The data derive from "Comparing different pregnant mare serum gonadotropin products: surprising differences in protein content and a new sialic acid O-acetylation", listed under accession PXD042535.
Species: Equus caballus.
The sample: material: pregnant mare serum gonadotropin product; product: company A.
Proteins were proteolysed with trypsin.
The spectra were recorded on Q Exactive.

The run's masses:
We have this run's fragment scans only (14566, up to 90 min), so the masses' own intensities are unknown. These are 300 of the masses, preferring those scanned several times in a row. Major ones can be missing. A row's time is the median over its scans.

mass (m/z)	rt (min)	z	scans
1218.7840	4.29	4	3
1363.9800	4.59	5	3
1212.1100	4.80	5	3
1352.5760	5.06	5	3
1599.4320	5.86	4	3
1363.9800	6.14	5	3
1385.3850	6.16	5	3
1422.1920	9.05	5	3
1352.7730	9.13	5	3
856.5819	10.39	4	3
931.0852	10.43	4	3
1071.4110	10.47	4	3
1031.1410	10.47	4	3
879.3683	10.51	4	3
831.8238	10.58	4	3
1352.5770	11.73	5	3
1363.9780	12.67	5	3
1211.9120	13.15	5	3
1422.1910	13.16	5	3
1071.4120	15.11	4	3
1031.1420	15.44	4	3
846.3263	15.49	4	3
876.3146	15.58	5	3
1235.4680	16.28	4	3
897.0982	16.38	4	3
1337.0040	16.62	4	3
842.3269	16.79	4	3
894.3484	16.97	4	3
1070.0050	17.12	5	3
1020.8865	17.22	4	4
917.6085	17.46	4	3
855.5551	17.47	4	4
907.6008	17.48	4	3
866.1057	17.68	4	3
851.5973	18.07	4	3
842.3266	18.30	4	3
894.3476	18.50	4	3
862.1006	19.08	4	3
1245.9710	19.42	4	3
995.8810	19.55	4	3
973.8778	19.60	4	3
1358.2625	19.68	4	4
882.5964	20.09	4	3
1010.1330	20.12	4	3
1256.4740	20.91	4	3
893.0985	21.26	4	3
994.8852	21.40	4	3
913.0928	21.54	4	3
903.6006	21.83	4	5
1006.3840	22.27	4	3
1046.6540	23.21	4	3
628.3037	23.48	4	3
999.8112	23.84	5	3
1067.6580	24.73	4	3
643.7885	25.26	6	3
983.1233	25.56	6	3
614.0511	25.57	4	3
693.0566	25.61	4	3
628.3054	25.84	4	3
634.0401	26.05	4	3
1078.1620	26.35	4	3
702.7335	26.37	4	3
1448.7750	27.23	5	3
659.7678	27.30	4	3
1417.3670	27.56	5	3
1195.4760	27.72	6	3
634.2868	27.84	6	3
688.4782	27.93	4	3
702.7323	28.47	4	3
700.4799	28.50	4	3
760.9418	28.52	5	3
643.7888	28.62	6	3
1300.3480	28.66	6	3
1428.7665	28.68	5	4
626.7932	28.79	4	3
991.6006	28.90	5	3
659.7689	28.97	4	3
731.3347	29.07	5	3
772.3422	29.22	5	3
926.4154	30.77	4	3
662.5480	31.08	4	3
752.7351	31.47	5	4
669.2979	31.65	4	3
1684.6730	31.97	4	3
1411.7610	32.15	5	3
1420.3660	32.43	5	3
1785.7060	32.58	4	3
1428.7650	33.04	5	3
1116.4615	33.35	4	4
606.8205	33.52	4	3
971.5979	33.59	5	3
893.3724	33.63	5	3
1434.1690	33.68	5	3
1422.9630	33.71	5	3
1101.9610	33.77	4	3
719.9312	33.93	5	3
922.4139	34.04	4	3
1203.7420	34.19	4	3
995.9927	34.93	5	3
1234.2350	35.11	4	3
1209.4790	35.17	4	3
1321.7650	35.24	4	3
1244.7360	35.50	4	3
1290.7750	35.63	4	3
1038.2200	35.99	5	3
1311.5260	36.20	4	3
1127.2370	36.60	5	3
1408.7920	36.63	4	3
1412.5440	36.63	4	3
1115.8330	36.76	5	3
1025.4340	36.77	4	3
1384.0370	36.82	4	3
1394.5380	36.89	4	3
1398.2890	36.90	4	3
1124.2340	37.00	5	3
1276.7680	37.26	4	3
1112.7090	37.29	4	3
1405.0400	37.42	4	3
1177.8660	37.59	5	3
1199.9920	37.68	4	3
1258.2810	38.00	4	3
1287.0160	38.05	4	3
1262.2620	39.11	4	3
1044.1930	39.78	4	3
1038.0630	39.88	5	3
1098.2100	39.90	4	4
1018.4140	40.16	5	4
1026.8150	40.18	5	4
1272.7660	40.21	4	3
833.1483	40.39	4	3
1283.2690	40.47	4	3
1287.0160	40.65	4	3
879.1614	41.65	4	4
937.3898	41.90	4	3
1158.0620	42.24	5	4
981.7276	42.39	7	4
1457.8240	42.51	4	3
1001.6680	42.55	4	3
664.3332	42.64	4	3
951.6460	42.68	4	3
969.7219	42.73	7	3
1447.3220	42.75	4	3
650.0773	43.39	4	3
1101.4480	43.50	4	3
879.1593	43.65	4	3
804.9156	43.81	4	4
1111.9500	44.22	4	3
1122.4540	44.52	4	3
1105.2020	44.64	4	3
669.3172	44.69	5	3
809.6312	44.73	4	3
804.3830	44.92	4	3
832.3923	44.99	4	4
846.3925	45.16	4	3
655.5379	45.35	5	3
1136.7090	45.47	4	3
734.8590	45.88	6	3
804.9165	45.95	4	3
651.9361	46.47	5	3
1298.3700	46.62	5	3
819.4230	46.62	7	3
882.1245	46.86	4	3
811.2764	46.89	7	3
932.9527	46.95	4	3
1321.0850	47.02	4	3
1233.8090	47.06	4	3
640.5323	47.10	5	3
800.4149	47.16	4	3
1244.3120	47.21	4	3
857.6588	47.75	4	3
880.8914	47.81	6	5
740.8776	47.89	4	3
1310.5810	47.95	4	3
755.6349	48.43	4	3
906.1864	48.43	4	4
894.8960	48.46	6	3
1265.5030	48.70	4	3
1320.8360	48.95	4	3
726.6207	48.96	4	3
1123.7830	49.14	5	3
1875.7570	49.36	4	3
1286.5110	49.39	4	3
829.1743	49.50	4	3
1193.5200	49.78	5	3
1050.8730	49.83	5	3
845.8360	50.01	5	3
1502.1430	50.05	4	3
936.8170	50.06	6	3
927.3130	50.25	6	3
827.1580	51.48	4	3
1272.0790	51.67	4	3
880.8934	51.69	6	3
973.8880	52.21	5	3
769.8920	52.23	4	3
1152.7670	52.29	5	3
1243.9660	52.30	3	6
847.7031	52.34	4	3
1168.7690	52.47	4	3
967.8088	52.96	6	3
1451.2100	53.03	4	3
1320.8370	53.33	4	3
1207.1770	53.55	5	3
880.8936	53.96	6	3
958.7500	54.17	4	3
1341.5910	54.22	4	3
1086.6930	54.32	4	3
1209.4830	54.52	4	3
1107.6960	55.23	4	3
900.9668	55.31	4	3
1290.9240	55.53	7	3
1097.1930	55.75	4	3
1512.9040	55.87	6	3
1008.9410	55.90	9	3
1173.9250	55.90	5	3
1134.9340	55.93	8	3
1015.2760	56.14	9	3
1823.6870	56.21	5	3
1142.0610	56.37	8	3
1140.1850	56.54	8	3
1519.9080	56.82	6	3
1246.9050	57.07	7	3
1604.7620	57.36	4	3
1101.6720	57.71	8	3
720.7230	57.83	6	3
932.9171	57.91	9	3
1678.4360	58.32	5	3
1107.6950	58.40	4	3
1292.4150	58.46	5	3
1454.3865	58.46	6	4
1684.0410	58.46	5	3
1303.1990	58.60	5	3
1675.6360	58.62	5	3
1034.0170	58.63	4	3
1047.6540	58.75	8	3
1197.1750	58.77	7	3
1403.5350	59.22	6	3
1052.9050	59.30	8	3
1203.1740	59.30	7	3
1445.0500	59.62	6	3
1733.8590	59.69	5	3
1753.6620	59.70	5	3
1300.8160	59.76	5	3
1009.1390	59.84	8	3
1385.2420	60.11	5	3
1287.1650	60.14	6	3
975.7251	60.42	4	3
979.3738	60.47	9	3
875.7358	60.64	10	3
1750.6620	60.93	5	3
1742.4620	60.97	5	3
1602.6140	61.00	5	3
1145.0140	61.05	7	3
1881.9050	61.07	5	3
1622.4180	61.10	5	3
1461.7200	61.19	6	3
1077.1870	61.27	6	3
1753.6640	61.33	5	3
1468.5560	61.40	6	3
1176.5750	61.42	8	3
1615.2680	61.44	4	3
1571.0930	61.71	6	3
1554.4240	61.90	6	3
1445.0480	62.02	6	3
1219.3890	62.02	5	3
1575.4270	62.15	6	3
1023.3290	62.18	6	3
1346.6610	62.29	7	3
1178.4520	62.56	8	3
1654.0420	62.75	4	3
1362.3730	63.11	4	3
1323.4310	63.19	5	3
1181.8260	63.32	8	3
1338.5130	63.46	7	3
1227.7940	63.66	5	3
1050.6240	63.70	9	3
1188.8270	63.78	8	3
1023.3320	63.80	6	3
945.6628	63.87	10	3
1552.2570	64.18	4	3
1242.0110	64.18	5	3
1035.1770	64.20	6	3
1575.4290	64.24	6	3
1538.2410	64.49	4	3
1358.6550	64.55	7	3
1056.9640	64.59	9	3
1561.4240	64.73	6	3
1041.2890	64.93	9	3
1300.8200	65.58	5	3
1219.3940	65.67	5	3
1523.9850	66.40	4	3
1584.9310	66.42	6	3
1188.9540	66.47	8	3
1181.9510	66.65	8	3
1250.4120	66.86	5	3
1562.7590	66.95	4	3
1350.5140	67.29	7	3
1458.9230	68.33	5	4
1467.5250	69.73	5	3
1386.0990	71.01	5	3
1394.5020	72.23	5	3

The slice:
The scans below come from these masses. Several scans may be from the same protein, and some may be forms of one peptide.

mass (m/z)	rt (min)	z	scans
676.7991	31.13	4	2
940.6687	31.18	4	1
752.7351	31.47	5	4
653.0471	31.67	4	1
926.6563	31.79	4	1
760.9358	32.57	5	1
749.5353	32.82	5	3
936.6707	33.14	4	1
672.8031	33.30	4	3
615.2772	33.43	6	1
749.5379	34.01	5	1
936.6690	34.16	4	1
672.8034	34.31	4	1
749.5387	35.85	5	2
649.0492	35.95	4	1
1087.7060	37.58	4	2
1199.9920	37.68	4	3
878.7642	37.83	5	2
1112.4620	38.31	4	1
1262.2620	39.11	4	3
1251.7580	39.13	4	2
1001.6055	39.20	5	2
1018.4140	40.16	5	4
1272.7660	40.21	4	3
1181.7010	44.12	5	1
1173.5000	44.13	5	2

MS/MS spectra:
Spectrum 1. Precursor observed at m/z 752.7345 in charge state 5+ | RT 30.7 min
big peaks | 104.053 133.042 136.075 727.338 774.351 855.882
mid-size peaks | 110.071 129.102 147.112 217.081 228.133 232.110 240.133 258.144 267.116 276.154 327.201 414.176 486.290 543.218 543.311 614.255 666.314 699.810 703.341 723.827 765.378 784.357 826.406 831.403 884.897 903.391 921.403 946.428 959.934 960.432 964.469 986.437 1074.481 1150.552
Matched peaks: no assignments
Likeliest peptide: not identified

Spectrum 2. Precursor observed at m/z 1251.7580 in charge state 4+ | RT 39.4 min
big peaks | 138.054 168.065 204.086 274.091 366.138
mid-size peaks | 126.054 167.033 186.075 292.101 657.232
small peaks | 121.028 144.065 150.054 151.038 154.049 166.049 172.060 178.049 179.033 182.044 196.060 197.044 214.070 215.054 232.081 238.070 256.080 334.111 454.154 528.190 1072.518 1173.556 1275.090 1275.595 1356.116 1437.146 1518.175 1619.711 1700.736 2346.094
Matched peaks: no assignments
Likeliest peptide: unidentified

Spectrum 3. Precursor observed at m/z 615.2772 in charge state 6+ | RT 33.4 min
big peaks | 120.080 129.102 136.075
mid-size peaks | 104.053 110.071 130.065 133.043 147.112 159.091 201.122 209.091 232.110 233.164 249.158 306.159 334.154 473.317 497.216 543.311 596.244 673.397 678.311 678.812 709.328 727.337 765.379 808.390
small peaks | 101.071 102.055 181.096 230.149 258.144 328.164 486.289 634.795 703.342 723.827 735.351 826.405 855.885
Matched peaks: 129.10 is y1-H2O | 136.08 is imm Y | 120.08 is imm F | 104.05 is imm M | 133.04 is imm C(cam) | 727.34 is b6 | 596.24 is b5-H2O | 147.11 is y1 | 543.31 is y5 | 808.39 is b7-H2O | 110.07 is imm H | 709.33 is b6-H2O | 102.06 is a1 | 258.14 is y2-H2O | 723.83 is y12++ | 101.07 is imm Q | 703.34 is y6 | 855.89 is y14++ | 826.41 is b7 | 486.29 is y4
Likeliest peptide: EFHEAIVC[+57.0215]VGMDKSEIMYTDEKQDQC[+57.0215]GPLEK - highly likely
From: Lipocalin/cytosolic fatty-acid binding domain-containing protein (LOC100050100, A0A9L0RPN5)

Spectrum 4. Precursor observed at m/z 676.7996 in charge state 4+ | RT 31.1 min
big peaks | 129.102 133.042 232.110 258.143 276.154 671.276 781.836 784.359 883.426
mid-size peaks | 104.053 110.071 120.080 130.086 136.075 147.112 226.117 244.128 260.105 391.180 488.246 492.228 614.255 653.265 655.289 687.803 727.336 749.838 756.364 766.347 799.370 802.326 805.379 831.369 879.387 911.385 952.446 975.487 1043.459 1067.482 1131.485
Matched peaks: 784.36 is b6 | 129.10 is y1-H2O | 133.04 is imm C(cam) | 781.84 is y13++ | 276.15 is y2 | 883.43 is b7 | 232.11 is int VC[+57.0215]-CO | 671.28 is b5 | 258.14 is y2-H2O | 655.29 is y5 | 766.35 is b6-H2O | 831.37 is y14++ | 492.23 is y4 | 147.11 is y1 | 1043.46 is b8 | 749.84 is y13-CH4SO++ | 653.27 is b5-H2O | 136.08 is imm Y | 260.11 is int VC[+57.0215] | 244.13 is int DK | 756.36 is a6 | 911.39 is y15++ | 391.18 is y3 | 1131.49 is y9 | 130.09 is y1-NH3 | 1067.48 is y9-CH4SO | 120.08 is imm F | 110.07 is imm H | 802.33 is y6 | 104.05 is imm M | 879.39 is y15-CH4SO++ | 687.80 is y11++ | 799.37 is y14-CH4SO++
Likeliest peptide: EFH[+57.0215]EAIVC[+57.0215]VGMDKSEIM[+15.9949]YTDEK - about even; alternatively [+57.0215]-EFHEAIVC[+57.0215]VGMDKSEIM[+15.9949]YTDEK - less likely; alternatively EFHE[+57.0215]AIVC[+57.0215]VGMDKSEIM[+15.9949]YTDEK - less likely; alternatively E[+57.0215]FHEAIVC[+57.0215]VGMDKSEIM[+15.9949]YTDEK - less likely
From: Lipocalin/cytosolic fatty-acid binding domain-containing protein (LOC100050100, A0A9L0RPN5), if the peptide is right

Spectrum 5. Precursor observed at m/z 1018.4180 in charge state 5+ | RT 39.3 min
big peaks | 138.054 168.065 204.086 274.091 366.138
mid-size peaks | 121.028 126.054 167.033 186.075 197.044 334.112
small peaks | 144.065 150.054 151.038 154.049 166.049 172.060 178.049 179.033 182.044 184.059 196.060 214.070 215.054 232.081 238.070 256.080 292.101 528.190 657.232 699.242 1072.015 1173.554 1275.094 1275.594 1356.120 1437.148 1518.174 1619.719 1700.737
Matched peaks: no assignments
Likeliest peptide: no reliable match

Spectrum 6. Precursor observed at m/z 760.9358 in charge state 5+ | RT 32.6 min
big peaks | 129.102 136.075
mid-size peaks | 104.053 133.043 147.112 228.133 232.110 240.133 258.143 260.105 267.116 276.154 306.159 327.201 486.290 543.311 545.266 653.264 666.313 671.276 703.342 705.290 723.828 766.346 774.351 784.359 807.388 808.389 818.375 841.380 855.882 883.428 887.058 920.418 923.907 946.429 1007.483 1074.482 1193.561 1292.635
Matched peaks: no assignments
Likeliest peptide: unknown

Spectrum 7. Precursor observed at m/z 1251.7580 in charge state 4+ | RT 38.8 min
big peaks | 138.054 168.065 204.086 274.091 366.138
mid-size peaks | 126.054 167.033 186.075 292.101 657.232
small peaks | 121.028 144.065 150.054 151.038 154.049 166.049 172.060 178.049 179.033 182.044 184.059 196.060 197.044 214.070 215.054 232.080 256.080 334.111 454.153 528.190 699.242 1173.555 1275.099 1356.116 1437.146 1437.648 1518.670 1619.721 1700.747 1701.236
Matched peaks: no assignments
Likeliest peptide: unidentified

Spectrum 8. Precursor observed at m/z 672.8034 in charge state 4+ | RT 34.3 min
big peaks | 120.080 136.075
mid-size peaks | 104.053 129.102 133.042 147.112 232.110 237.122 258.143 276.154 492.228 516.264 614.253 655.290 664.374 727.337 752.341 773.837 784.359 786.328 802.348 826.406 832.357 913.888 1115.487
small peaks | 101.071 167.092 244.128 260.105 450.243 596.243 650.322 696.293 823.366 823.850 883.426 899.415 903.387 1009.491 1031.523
Matched peaks: 136.08 is imm Y | 120.08 is imm F | 133.04 is imm C(cam) | 727.34 is b6 | 276.15 is y2 | 129.10 is y1-H2O | 655.29 is y5 | 258.14 is y2-H2O | 802.35 is y13++ | 614.25 is b5 | 232.11 is int VC[+57.0215]-CO | 786.33 is y6 | 492.23 is y4 | 773.84 is y12++ | 1115.49 is y9 | 826.41 is b7 | 104.05 is imm M | 147.11 is y1 | 260.11 is int VC[+57.0215] | 899.42 is y7 | 596.24 is b5-H2O
Likeliest peptide: EFHEAIVC[+57.0215]VGMDK[+57.0215]SEIMYTDEK - less likely; alternatively EFHEAIVC[+57.0215]VGM[+57.0215]DKSEIMYTDEK - less likely; alternatively EFHEAIVC[+57.0215]VGMD[+57.0215]KSEIMYTDEK - less likely
From: Lipocalin/cytosolic fatty-acid binding domain-containing protein (LOC100050100, A0A9L0RPN5), if the peptide is right

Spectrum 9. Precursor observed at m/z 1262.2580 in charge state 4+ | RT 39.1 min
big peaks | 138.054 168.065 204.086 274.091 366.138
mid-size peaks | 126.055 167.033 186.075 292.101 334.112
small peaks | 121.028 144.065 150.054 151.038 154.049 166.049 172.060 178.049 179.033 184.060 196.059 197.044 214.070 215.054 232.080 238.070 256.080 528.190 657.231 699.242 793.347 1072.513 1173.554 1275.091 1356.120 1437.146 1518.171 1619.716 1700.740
Matched peaks: no assignments
Likeliest peptide: none found

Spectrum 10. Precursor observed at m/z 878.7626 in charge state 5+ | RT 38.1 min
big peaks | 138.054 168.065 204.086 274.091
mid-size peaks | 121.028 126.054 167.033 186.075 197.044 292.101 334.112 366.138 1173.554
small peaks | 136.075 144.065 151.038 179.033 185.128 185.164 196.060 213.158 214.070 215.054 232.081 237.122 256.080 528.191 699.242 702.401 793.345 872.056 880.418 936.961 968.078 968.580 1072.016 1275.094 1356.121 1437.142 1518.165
Matched peaks: no assignments
Likeliest peptide: unassigned

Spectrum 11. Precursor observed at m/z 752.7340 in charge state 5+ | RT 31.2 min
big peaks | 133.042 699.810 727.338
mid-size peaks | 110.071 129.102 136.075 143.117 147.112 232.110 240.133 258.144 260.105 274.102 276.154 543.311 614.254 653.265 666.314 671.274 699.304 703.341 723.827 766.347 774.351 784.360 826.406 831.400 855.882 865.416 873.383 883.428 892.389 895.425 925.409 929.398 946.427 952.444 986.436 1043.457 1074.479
Matched peaks: 133.04 is imm C(cam) | 129.10 is y1-H2O | 232.11 is int VC[+57.0215]-CO | 784.36 is b6 | 855.88 is y14++ | 136.08 is imm Y | 873.38 is y22+++ | 883.43 is b7 | 766.35 is b6-H2O | 260.11 is int VC[+57.0215] | 653.27 is b5-H2O | 865.42 is b7-H2O | 543.31 is y5 | 258.14 is y2-H2O | 147.11 is y1 | 666.31 is y11++ | 774.35 is y13++ | 1074.48 is y9 | 671.27 is b5 | 703.34 is y6 | 946.43 is y8 | 1043.46 is b8 | 929.40 is y15++ | 110.07 is imm H | 723.83 is y12++ | 276.15 is y2 | 831.40 is y7
Likeliest peptide: EFH[+57.0215]EAIVC[+57.0215]VGMDKSEIM[+15.9949]YTDEKQDQC[+57.0215]GPLEK - about even; alternatively [+57.0215]-EFHEAIVC[+57.0215]VGMDKSEIM[+15.9949]YTDEKQDQC[+57.0215]GPLEK - less likely; alternatively E[+57.0215]FHEAIVC[+57.0215]VGMDKSEIM[+15.9949]YTDEKQDQC[+57.0215]GPLEK - less likely; alternatively EFHE[+57.0215]AIVC[+57.0215]VGMDKSEIM[+15.9949]YTDEKQDQC[+57.0215]GPLEK - less likely
From: Lipocalin/cytosolic fatty-acid binding domain-containing protein (LOC100050100, A0A9L0RPN5), if the peptide is right

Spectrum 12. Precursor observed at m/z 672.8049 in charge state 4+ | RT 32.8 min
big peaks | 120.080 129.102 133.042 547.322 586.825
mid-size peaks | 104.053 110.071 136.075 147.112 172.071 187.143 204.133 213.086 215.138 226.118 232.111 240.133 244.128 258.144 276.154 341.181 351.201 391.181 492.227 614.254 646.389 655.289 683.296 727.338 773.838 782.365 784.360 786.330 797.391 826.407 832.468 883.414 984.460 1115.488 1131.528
Matched peaks: no assignments
Likeliest peptide: none found

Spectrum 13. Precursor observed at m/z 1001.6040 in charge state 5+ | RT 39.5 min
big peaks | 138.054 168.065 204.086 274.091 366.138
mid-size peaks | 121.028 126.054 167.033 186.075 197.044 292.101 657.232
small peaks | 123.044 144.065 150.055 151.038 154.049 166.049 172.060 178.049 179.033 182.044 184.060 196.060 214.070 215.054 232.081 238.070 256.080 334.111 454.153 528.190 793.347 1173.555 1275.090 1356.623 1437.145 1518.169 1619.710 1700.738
Matched peaks: no assignments
Likeliest peptide: no peptide assigned

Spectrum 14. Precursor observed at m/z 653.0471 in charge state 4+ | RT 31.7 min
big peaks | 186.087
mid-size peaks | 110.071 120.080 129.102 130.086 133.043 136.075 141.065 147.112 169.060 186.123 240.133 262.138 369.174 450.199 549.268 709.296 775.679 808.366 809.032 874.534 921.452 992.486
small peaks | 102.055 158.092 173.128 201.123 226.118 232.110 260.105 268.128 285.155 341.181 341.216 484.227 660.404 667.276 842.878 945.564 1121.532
Matched peaks: 186.09 is b2 | 129.10 is y1-H2O | 169.06 is b2-NH3 | 110.07 is imm H | 147.11 is y1 | 808.37 is y7 | 120.08 is imm F | 262.14 is y2 | 450.20 is y4 | 709.30 is y6 | 992.49 is y9 | 921.45 is y8 | 549.27 is y5 | 130.09 is y1-NH3 | 133.04 is imm C(cam) | 775.68 is y19+++ | 369.17 is b4-NH3 | 158.09 is a2 | 1121.53 is y10 | 285.16 is b3 | 102.06 is imm E | 232.11 is int VC[+57.0215]-CO | 173.13 is int VT-CO | 201.12 is int VT | 260.11 is int VC[+57.0215] | 268.13 is b3-NH3
Likeliest peptide: ANVTEEQM[+15.9949]REFHEAIVC[+57.0215]VGMDK - almost certain
From: Lipocalin/cytosolic fatty-acid binding domain-containing protein (LOC100050100, A0A9L0RPN5)

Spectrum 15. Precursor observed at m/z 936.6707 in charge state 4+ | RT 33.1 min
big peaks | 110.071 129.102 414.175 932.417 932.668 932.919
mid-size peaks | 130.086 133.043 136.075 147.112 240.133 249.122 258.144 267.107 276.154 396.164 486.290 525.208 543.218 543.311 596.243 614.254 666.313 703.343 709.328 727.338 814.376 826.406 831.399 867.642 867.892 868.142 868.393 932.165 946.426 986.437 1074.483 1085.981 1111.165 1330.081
Matched peaks: 129.10 is y1-H2O | 932.92 is precursor-NH3++++ 2nd isotope | 932.67 is precursor-NH3++++ isotope | 414.18 is b3 | 110.07 is imm H | 932.42 is precursor-NH3++++ | 614.25 is b5 | 727.34 is b6 | 543.22 is b4 | 396.16 is b3-H2O | 868.39 is y29++++ 3rd isotope | 1074.48 is y9 | 136.08 is imm Y | 543.31 is y5 | 946.43 is y8 | 868.14 is y29++++ 2nd isotope | 147.11 is y1 | 596.24 is b5-H2O | 826.41 is b7 | 831.40 is y7 | 867.89 is y29++++ isotope | 133.04 is imm C(cam) | 258.14 is y2-H2O | 525.21 is b4-H2O | 709.33 is b6-H2O | 486.29 is y4 | 276.15 is y2 | 932.17 is precursor-H2O++++ | 703.34 is y6 | 666.31 is y11++ | 267.11 is int HE | 249.12 is a2 | 130.09 is y1-NH3 | 1085.98 is y18++ | 867.64 is y29++++ | 1330.08 is y22++ | 814.38 is y7-NH3 | 986.44 is b8
Likeliest peptide: EFHEAIVC[+57.0215]VGMDK[+57.0215]SEIMYTDEKQDQC[+57.0215]GPLEK - less likely; alternatively EFHEAIVC[+57.0215]VGM[+57.0215]DKSEIMYTDEKQDQC[+57.0215]GPLEK - less likely; alternatively EFHEAIVC[+57.0215]VGMD[+57.0215]KSEIMYTDEKQDQC[+57.0215]GPLEK - less likely
From: Lipocalin/cytosolic fatty-acid binding domain-containing protein (LOC100050100, A0A9L0RPN5), if the peptide is right

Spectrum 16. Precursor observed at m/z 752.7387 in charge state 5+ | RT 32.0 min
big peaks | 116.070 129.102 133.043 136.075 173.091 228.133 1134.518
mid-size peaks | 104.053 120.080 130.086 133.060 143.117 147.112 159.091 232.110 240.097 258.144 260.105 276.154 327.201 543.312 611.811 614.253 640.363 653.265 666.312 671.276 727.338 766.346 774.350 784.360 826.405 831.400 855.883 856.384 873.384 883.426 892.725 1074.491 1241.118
Matched peaks: 133.04 is imm C(cam) | 136.08 is imm Y | 129.10 is y1-H2O | 147.11 is y1 | 784.36 is b6 | 856.38 is y14++ isotope | 543.31 is y5 | 883.43 is b7 | 104.05 is imm M | 855.88 is y14++ | 774.35 is y13++ | 276.15 is y2 | 258.14 is y2-H2O | 873.38 is y22+++ | 130.09 is y1-NH3 | 671.28 is b5 | 766.35 is b6-H2O | 666.31 is y11++ | 1074.49 is y9 | 120.08 is imm F | 653.27 is b5-H2O | 831.40 is y7
Likeliest peptide: EFH[+57.0215]EAIVC[+57.0215]VGM[+15.9949]DKSEIMYTDEKQDQC[+57.0215]GPLEK - less likely
From: Lipocalin/cytosolic fatty-acid binding domain-containing protein (LOC100050100, A0A9L0RPN5), if the peptide is right

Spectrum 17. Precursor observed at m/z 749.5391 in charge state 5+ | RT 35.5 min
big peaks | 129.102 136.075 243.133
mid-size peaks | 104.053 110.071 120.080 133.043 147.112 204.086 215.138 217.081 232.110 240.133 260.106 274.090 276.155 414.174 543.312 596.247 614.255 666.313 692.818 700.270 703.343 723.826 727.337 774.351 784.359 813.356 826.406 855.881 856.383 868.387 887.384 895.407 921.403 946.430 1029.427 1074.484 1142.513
Matched peaks: 129.10 is y1-H2O | 243.13 is int EI | 136.08 is imm Y | 133.04 is imm C(cam) | 727.34 is b6 | 215.14 is int EI-CO | 774.35 is y13++ | 856.38 is y14++ isotope | 104.05 is imm M | 855.88 is y14++ | 614.26 is b5 | 826.41 is b7 | 147.11 is y1 | 723.83 is y12++ | 110.07 is imm H | 543.31 is y5 | 232.11 is int VC[+57.0215]-CO | 217.08 is int SE | 946.43 is y8 | 596.25 is b5-H2O | 921.40 is y15++ | 1074.48 is y9 | 666.31 is y11++ | 703.34 is y6 | 120.08 is imm F | 414.17 is b3 | 276.16 is y2 | 260.11 is int VC[+57.0215]
Likeliest peptide: EFHEAIVC[+57.0215]VGMDK[+57.0215]SEIMYTDEKQDQC[+57.0215]GPLEK - less likely; alternatively EFHEAIVC[+57.0215]VGM[+57.0215]DKSEIMYTDEKQDQC[+57.0215]GPLEK - less likely; alternatively EFHEAIVC[+57.0215]VGMD[+57.0215]KSEIMYTDEKQDQC[+57.0215]GPLEK - less likely; alternatively EFHEAIVC[+57.0215]VGMDKSE[+57.0215]IMYTDEKQDQC[+57.0215]GPLEK - less likely
From: Lipocalin/cytosolic fatty-acid binding domain-containing protein (LOC100050100, A0A9L0RPN5), if the peptide is right

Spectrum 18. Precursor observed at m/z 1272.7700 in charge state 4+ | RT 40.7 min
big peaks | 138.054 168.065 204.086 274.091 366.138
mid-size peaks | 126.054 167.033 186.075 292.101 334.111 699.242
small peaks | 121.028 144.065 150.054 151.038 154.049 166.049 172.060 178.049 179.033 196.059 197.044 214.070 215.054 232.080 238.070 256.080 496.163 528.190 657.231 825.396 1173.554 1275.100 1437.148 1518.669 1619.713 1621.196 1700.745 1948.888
Matched peaks: no assignments
Likeliest peptide: unknown

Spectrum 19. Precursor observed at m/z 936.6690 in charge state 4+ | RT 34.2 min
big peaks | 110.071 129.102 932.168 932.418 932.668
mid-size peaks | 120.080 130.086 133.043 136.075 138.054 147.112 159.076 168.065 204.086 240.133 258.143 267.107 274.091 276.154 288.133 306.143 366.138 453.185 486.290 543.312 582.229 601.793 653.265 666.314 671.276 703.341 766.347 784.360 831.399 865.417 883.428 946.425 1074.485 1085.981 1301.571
Compared with scan 3, the neutral mass is about 57.03 Da heavier. Recurring here: scan 3's y1, y4, y5 and y6. Moved by the same mass: that scan's b6 to 784.36, b7 to 883.43.
Matched peaks: 129.10 is y1-H2O | 932.67 is precursor-NH3++++ isotope | 932.42 is precursor-NH3++++ | 932.17 is precursor-H2O++++ | 110.07 is imm H | 946.43 is y8 | 666.31 is y11++ | 1074.49 is y9 | 766.35 is b6-H2O | 653.27 is b5-H2O | 453.19 is b3-H2O | 543.31 is y5 | 147.11 is y1 | 582.23 is b4-H2O | 133.04 is imm C(cam) | 136.08 is imm Y | 120.08 is imm F | 865.42 is b7-H2O | 671.28 is b5 | 784.36 is b6 | 258.14 is y2-H2O | 276.15 is y2 | 130.09 is y1-NH3 | 883.43 is b7 | 601.79 is y10++ | 831.40 is y7 | 1301.57 is y22++ | 703.34 is y6 | 1085.98 is y18++ | 486.29 is y4
Likeliest peptide: EFH[+57.0215]EAIVC[+57.0215]VGMDKSEIMYTDEKQDQC[+57.0215]GPLEK - about even; alternatively [+57.0215]-EFHEAIVC[+57.0215]VGMDKSEIMYTDEKQDQC[+57.0215]GPLEK - less likely; alternatively E[+57.0215]FHEAIVC[+57.0215]VGMDKSEIMYTDEKQDQC[+57.0215]GPLEK - less likely
From: Lipocalin/cytosolic fatty-acid binding domain-containing protein (LOC100050100, A0A9L0RPN5), if the peptide is right

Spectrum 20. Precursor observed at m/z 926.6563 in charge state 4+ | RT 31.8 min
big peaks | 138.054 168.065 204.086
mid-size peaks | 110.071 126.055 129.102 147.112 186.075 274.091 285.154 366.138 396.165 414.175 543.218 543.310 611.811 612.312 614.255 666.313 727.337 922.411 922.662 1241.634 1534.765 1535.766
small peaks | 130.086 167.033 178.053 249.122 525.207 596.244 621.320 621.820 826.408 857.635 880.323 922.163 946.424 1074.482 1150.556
Matched peaks: 129.10 is y1-H2O | 110.07 is imm H | 414.18 is b3 | 922.41 is b16-H2O++ | 727.34 is b6 | 147.11 is y1 | 614.26 is b5 | 396.17 is b3-H2O | 543.31 is y5 | 666.31 is y11++ | 543.22 is b4 | 1074.48 is y9 | 946.42 is y8 | 130.09 is y1-NH3 | 826.41 is b7 | 249.12 is a2 | 596.24 is b5-H2O | 525.21 is b4-H2O | 922.16 is precursor-NH3++++
Likeliest peptide: EFHEAIVC[+57.0215]VGM[+15.9949]DKSEIMYTDEKQDQC[+57.0215]GPLEK via the M+1 peak - more likely than not
From: Lipocalin/cytosolic fatty-acid binding domain-containing protein (LOC100050100, A0A9L0RPN5), if the peptide is right

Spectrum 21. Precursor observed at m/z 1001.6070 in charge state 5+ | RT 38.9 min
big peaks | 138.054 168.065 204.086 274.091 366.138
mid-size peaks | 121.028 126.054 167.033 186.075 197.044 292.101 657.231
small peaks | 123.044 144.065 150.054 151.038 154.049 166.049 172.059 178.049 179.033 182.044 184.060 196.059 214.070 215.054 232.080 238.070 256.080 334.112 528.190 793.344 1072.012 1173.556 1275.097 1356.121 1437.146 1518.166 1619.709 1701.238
Matched peaks: no assignments
Likeliest peptide: unassigned

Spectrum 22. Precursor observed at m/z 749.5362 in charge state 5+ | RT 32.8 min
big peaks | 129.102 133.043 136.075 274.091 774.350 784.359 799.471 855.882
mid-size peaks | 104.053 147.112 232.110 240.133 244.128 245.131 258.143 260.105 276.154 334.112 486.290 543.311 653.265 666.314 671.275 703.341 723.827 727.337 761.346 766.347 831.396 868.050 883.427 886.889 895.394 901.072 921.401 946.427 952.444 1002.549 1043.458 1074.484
Matched peaks: 129.10 is y1-H2O | 136.08 is imm Y | 855.88 is y14++ | 784.36 is b6 | 774.35 is y13++ | 133.04 is imm C(cam) | 104.05 is imm M | 883.43 is b7 | 671.28 is b5 | 232.11 is int VC[+57.0215]-CO | 723.83 is y12++ | 666.31 is y11++ | 868.05 is y22+++ | 1043.46 is b8 | 147.11 is y1 | 543.31 is y5 | 1074.48 is y9 | 895.39 is b15++ | 766.35 is b6-H2O | 921.40 is y15++ | 703.34 is y6 | 946.43 is y8 | 653.27 is b5-H2O | 276.15 is y2 | 258.14 is y2-H2O | 886.89 is b15-NH3++ | 260.11 is int VC[+57.0215] | 831.40 is y7 | 245.13 is int IM | 486.29 is y4 | 244.13 is int DK | 901.07 is y23+++
Likeliest peptide: EFH[+57.0215]EAIVC[+57.0215]VGMDKSEIMYTDEKQDQC[+57.0215]GPLEK - less likely; alternatively [+57.0215]-EFHEAIVC[+57.0215]VGMDKSEIMYTDEKQDQC[+57.0215]GPLEK - less likely
From: Lipocalin/cytosolic fatty-acid binding domain-containing protein (LOC100050100, A0A9L0RPN5), if the peptide is right

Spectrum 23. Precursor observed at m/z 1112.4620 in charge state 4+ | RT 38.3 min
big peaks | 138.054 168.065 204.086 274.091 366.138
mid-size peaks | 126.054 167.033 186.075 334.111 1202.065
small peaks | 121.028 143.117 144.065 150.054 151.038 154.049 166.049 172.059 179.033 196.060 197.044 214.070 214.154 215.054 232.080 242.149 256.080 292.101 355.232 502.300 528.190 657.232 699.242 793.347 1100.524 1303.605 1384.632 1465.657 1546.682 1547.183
Matched peaks: no assignments
Likeliest peptide: no reliable match

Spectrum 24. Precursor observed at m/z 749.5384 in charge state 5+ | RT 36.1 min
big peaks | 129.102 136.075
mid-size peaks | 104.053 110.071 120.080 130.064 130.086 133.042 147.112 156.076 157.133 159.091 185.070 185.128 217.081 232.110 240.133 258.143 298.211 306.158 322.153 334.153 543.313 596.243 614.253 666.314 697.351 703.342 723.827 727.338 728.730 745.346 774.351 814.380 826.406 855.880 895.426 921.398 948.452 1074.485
Matched peaks: no assignments
Likeliest peptide: unassigned

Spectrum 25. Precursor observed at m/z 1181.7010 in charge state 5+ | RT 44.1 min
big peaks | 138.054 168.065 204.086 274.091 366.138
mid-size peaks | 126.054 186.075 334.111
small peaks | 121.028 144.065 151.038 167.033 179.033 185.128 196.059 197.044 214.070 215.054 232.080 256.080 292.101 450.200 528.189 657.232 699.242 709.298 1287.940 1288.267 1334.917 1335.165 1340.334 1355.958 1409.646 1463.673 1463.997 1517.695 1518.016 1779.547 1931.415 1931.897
Matched peaks: no assignments
Likeliest peptide: no reliable match

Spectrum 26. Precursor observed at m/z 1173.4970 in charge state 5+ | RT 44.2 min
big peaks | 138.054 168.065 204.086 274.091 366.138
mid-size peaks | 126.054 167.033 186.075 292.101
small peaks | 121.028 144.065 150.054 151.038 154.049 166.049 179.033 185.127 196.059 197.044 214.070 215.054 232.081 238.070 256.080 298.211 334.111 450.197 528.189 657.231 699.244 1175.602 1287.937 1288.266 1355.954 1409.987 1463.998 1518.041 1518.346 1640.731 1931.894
Matched peaks: no assignments
Likeliest peptide: unidentified

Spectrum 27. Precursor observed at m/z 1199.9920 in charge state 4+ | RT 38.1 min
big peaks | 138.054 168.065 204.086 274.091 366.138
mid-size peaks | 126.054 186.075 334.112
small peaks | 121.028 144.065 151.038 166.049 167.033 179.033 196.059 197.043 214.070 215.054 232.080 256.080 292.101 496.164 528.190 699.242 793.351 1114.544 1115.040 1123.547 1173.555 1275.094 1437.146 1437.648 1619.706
Matched peaks: no assignments
Likeliest peptide: unassigned

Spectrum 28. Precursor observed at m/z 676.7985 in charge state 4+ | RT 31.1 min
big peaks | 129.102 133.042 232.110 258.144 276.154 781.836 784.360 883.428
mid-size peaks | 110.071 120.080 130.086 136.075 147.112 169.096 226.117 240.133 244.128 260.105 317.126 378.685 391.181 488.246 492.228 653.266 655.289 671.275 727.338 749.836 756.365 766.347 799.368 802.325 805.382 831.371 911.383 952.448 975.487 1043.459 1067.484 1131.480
Matched peaks: 784.36 is b6 | 133.04 is imm C(cam) | 129.10 is y1-H2O | 276.15 is y2 | 781.84 is y13++ | 883.43 is b7 | 232.11 is int VC[+57.0215]-CO | 258.14 is y2-H2O | 655.29 is y5 | 671.28 is b5 | 147.11 is y1 | 260.11 is int VC[+57.0215] | 766.35 is b6-H2O | 653.27 is b5-H2O | 492.23 is y4 | 831.37 is y14++ | 1043.46 is b8 | 136.08 is imm Y | 1131.48 is y9 | 244.13 is int DK | 749.84 is y13-CH4SO++ | 802.33 is y6 | 110.07 is imm H | 911.38 is y15++ | 120.08 is imm F | 1067.48 is y9-CH4SO | 391.18 is y3 | 756.37 is a6 | 317.13 is int C[+57.0215]VG | 130.09 is y1-NH3 | 799.37 is y14-CH4SO++
Likeliest peptide: EFH[+57.0215]EAIVC[+57.0215]VGMDKSEIM[+15.9949]YTDEK - about even; alternatively [+57.0215]-EFHEAIVC[+57.0215]VGMDKSEIM[+15.9949]YTDEK - less likely; alternatively EFHE[+57.0215]AIVC[+57.0215]VGMDKSEIM[+15.9949]YTDEK - less likely; alternatively E[+57.0215]FHEAIVC[+57.0215]VGMDKSEIM[+15.9949]YTDEK - less likely
From: Lipocalin/cytosolic fatty-acid binding domain-containing protein (LOC100050100, A0A9L0RPN5), if the peptide is right

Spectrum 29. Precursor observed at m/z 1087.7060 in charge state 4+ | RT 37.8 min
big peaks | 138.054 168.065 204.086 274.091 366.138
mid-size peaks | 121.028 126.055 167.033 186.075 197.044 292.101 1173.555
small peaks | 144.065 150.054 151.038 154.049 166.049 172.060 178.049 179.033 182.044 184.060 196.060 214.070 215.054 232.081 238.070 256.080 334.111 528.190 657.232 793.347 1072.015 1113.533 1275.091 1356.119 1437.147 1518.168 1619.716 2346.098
Matched peaks: no assignments
Likeliest peptide: unidentified

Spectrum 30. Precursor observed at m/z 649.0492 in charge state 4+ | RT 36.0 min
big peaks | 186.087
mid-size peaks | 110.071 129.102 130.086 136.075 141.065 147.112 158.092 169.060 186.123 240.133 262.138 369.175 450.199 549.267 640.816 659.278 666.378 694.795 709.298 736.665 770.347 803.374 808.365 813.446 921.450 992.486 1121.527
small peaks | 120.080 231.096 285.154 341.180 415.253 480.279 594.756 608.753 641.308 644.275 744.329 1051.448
Compared with scan 14, the neutral mass is about 15.99 Da lighter. Shared peaks include that scan's y2, y4, y5, y6, y7, y8, y9 and y10. Shifted by that mass, divided by the ion's charge: that scan's y19+++ to 770.35.
Matched peaks: 186.09 is b2 | 169.06 is b2-NH3 | 110.07 is imm H | 808.37 is y7 | 450.20 is y4 | 709.30 is y6 | 992.49 is y9 | 147.11 is y1 | 770.35 is y19+++ | 129.10 is y1-H2O | 262.14 is y2 | 921.45 is y8 | 1121.53 is y10 | 736.67 is y18+++ | 549.27 is y5 | 130.09 is y1-NH3 | 369.18 is b4-NH3 | 803.37 is y20+++ | 158.09 is a2 | 120.08 is imm F | 285.15 is b3 | 231.10 is int TE
Likeliest peptide: ANVTEEQMREFHEAIVC[+57.0215]VGMDK - almost certain
From: Lipocalin/cytosolic fatty-acid binding domain-containing protein (LOC100050100, A0A9L0RPN5)

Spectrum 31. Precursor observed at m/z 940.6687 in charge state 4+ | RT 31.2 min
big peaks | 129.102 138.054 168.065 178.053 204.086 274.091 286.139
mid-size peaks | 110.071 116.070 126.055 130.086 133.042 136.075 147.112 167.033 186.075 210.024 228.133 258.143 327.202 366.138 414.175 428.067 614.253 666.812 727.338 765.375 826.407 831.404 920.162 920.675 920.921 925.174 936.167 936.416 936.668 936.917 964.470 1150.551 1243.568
Matched peaks: no assignments
Likeliest peptide: no reliable match

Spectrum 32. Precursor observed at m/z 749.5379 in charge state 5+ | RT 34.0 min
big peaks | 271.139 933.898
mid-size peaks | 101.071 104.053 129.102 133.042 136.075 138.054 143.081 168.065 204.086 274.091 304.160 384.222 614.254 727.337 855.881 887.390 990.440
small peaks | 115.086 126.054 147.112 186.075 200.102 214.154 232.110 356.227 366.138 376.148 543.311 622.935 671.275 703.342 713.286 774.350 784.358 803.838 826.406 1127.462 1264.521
Matched peaks: 101.07 is imm Q | 136.08 is imm Y | 129.10 is y1-H2O | 133.04 is imm C(cam) | 727.34 is b6 | 104.05 is imm M | 855.88 is y14++ | 614.25 is b5 | 774.35 is y13++ | 826.41 is b7 | 147.11 is y1 | 543.31 is y5 | 703.34 is y6
Likeliest peptide: EFHEAIVC[+57.0215]VGMDK[+57.0215]SEIMYTDEKQDQC[+57.0215]GPLEK - less likely; alternatively EFHEAIVC[+57.0215]VGM[+57.0215]DKSEIMYTDEKQDQC[+57.0215]GPLEK - less likely; alternatively EFHEAIVC[+57.0215]VGMD[+57.0215]KSEIMYTDEKQDQC[+57.0215]GPLEK - less likely; alternatively EFHEAIVC[+57.0215]VGMDKSEIM[+57.0215]YTDEKQDQC[+57.0215]GPLEK - less likely
From: Lipocalin/cytosolic fatty-acid binding domain-containing protein (LOC100050100, A0A9L0RPN5), if the peptide is right

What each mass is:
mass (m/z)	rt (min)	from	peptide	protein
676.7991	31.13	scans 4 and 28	EFH[+57.0215]EAIVC[+57.0215]VGMDKSEIM[+15.9949]YTDEK (only a guess)	Lipocalin/cytosolic fatty-acid binding domain-containing protein (A0A9L0RPN5), if the peptide is right
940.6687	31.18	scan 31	unknown	-
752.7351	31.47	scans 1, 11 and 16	EFH[+57.0215]EAIVC[+57.0215]VGMDKSEIM[+15.9949]YTDEKQDQC[+57.0215]GPLEK (only a guess)	Lipocalin/cytosolic fatty-acid binding domain-containing protein (A0A9L0RPN5), if the peptide is right
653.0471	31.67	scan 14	ANVTEEQM[+15.9949]REFHEAIVC[+57.0215]VGMDK	Lipocalin/cytosolic fatty-acid binding domain-containing protein (A0A9L0RPN5)
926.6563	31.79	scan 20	EFHEAIVC[+57.0215]VGM[+15.9949]DKSEIMYTDEKQDQC[+57.0215]GPLEK via the M+1 peak (uncertain)	Lipocalin/cytosolic fatty-acid binding domain-containing protein (A0A9L0RPN5), if the peptide is right
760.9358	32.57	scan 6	unknown	-
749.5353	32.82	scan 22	EFH[+57.0215]EAIVC[+57.0215]VGMDKSEIMYTDEKQDQC[+57.0215]GPLEK (only a guess)	Lipocalin/cytosolic fatty-acid binding domain-containing protein (A0A9L0RPN5), if the peptide is right
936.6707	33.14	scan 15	EFHEAIVC[+57.0215]VGMDK[+57.0215]SEIMYTDEKQDQC[+57.0215]GPLEK (only a guess)	Lipocalin/cytosolic fatty-acid binding domain-containing protein (A0A9L0RPN5), if the peptide is right
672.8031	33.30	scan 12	unknown	-
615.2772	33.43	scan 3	EFHEAIVC[+57.0215]VGMDKSEIMYTDEKQDQC[+57.0215]GPLEK	Lipocalin/cytosolic fatty-acid binding domain-containing protein (A0A9L0RPN5)
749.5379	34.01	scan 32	EFHEAIVC[+57.0215]VGMDK[+57.0215]SEIMYTDEKQDQC[+57.0215]GPLEK (only a guess)	Lipocalin/cytosolic fatty-acid binding domain-containing protein (A0A9L0RPN5), if the peptide is right
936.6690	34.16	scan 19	EFH[+57.0215]EAIVC[+57.0215]VGMDKSEIMYTDEKQDQC[+57.0215]GPLEK (uncertain)	Lipocalin/cytosolic fatty-acid binding domain-containing protein (A0A9L0RPN5), if the peptide is right
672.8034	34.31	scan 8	EFHEAIVC[+57.0215]VGMDK[+57.0215]SEIMYTDEK (only a guess)	Lipocalin/cytosolic fatty-acid binding domain-containing protein (A0A9L0RPN5), if the peptide is right
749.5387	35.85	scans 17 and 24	EFHEAIVC[+57.0215]VGMDK[+57.0215]SEIMYTDEKQDQC[+57.0215]GPLEK (only a guess)	Lipocalin/cytosolic fatty-acid binding domain-containing protein (A0A9L0RPN5), if the peptide is right
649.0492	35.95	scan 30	ANVTEEQMREFHEAIVC[+57.0215]VGMDK	Lipocalin/cytosolic fatty-acid binding domain-containing protein (A0A9L0RPN5)
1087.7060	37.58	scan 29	unknown	-
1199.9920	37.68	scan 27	unknown	-
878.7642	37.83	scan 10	unknown	-
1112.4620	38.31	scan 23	unknown	-
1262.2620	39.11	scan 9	unknown	-
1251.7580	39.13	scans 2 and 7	unknown	-
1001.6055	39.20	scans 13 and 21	unknown	-
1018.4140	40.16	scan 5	unknown	-
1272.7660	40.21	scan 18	unknown	-
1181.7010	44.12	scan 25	unknown	-
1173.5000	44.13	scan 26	unknown	-

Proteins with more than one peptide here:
- Scans 3, 14 and 30: 2 peptides of Lipocalin/cytosolic fatty-acid binding domain-containing protein (LOC100050100, A0A9L0RPN5). These scans cover residues 149-188 of its 201 residues. Scans 4, 8, 11, 15, 16, 17, 19, 20, 22, 28 and 32 may belong here too.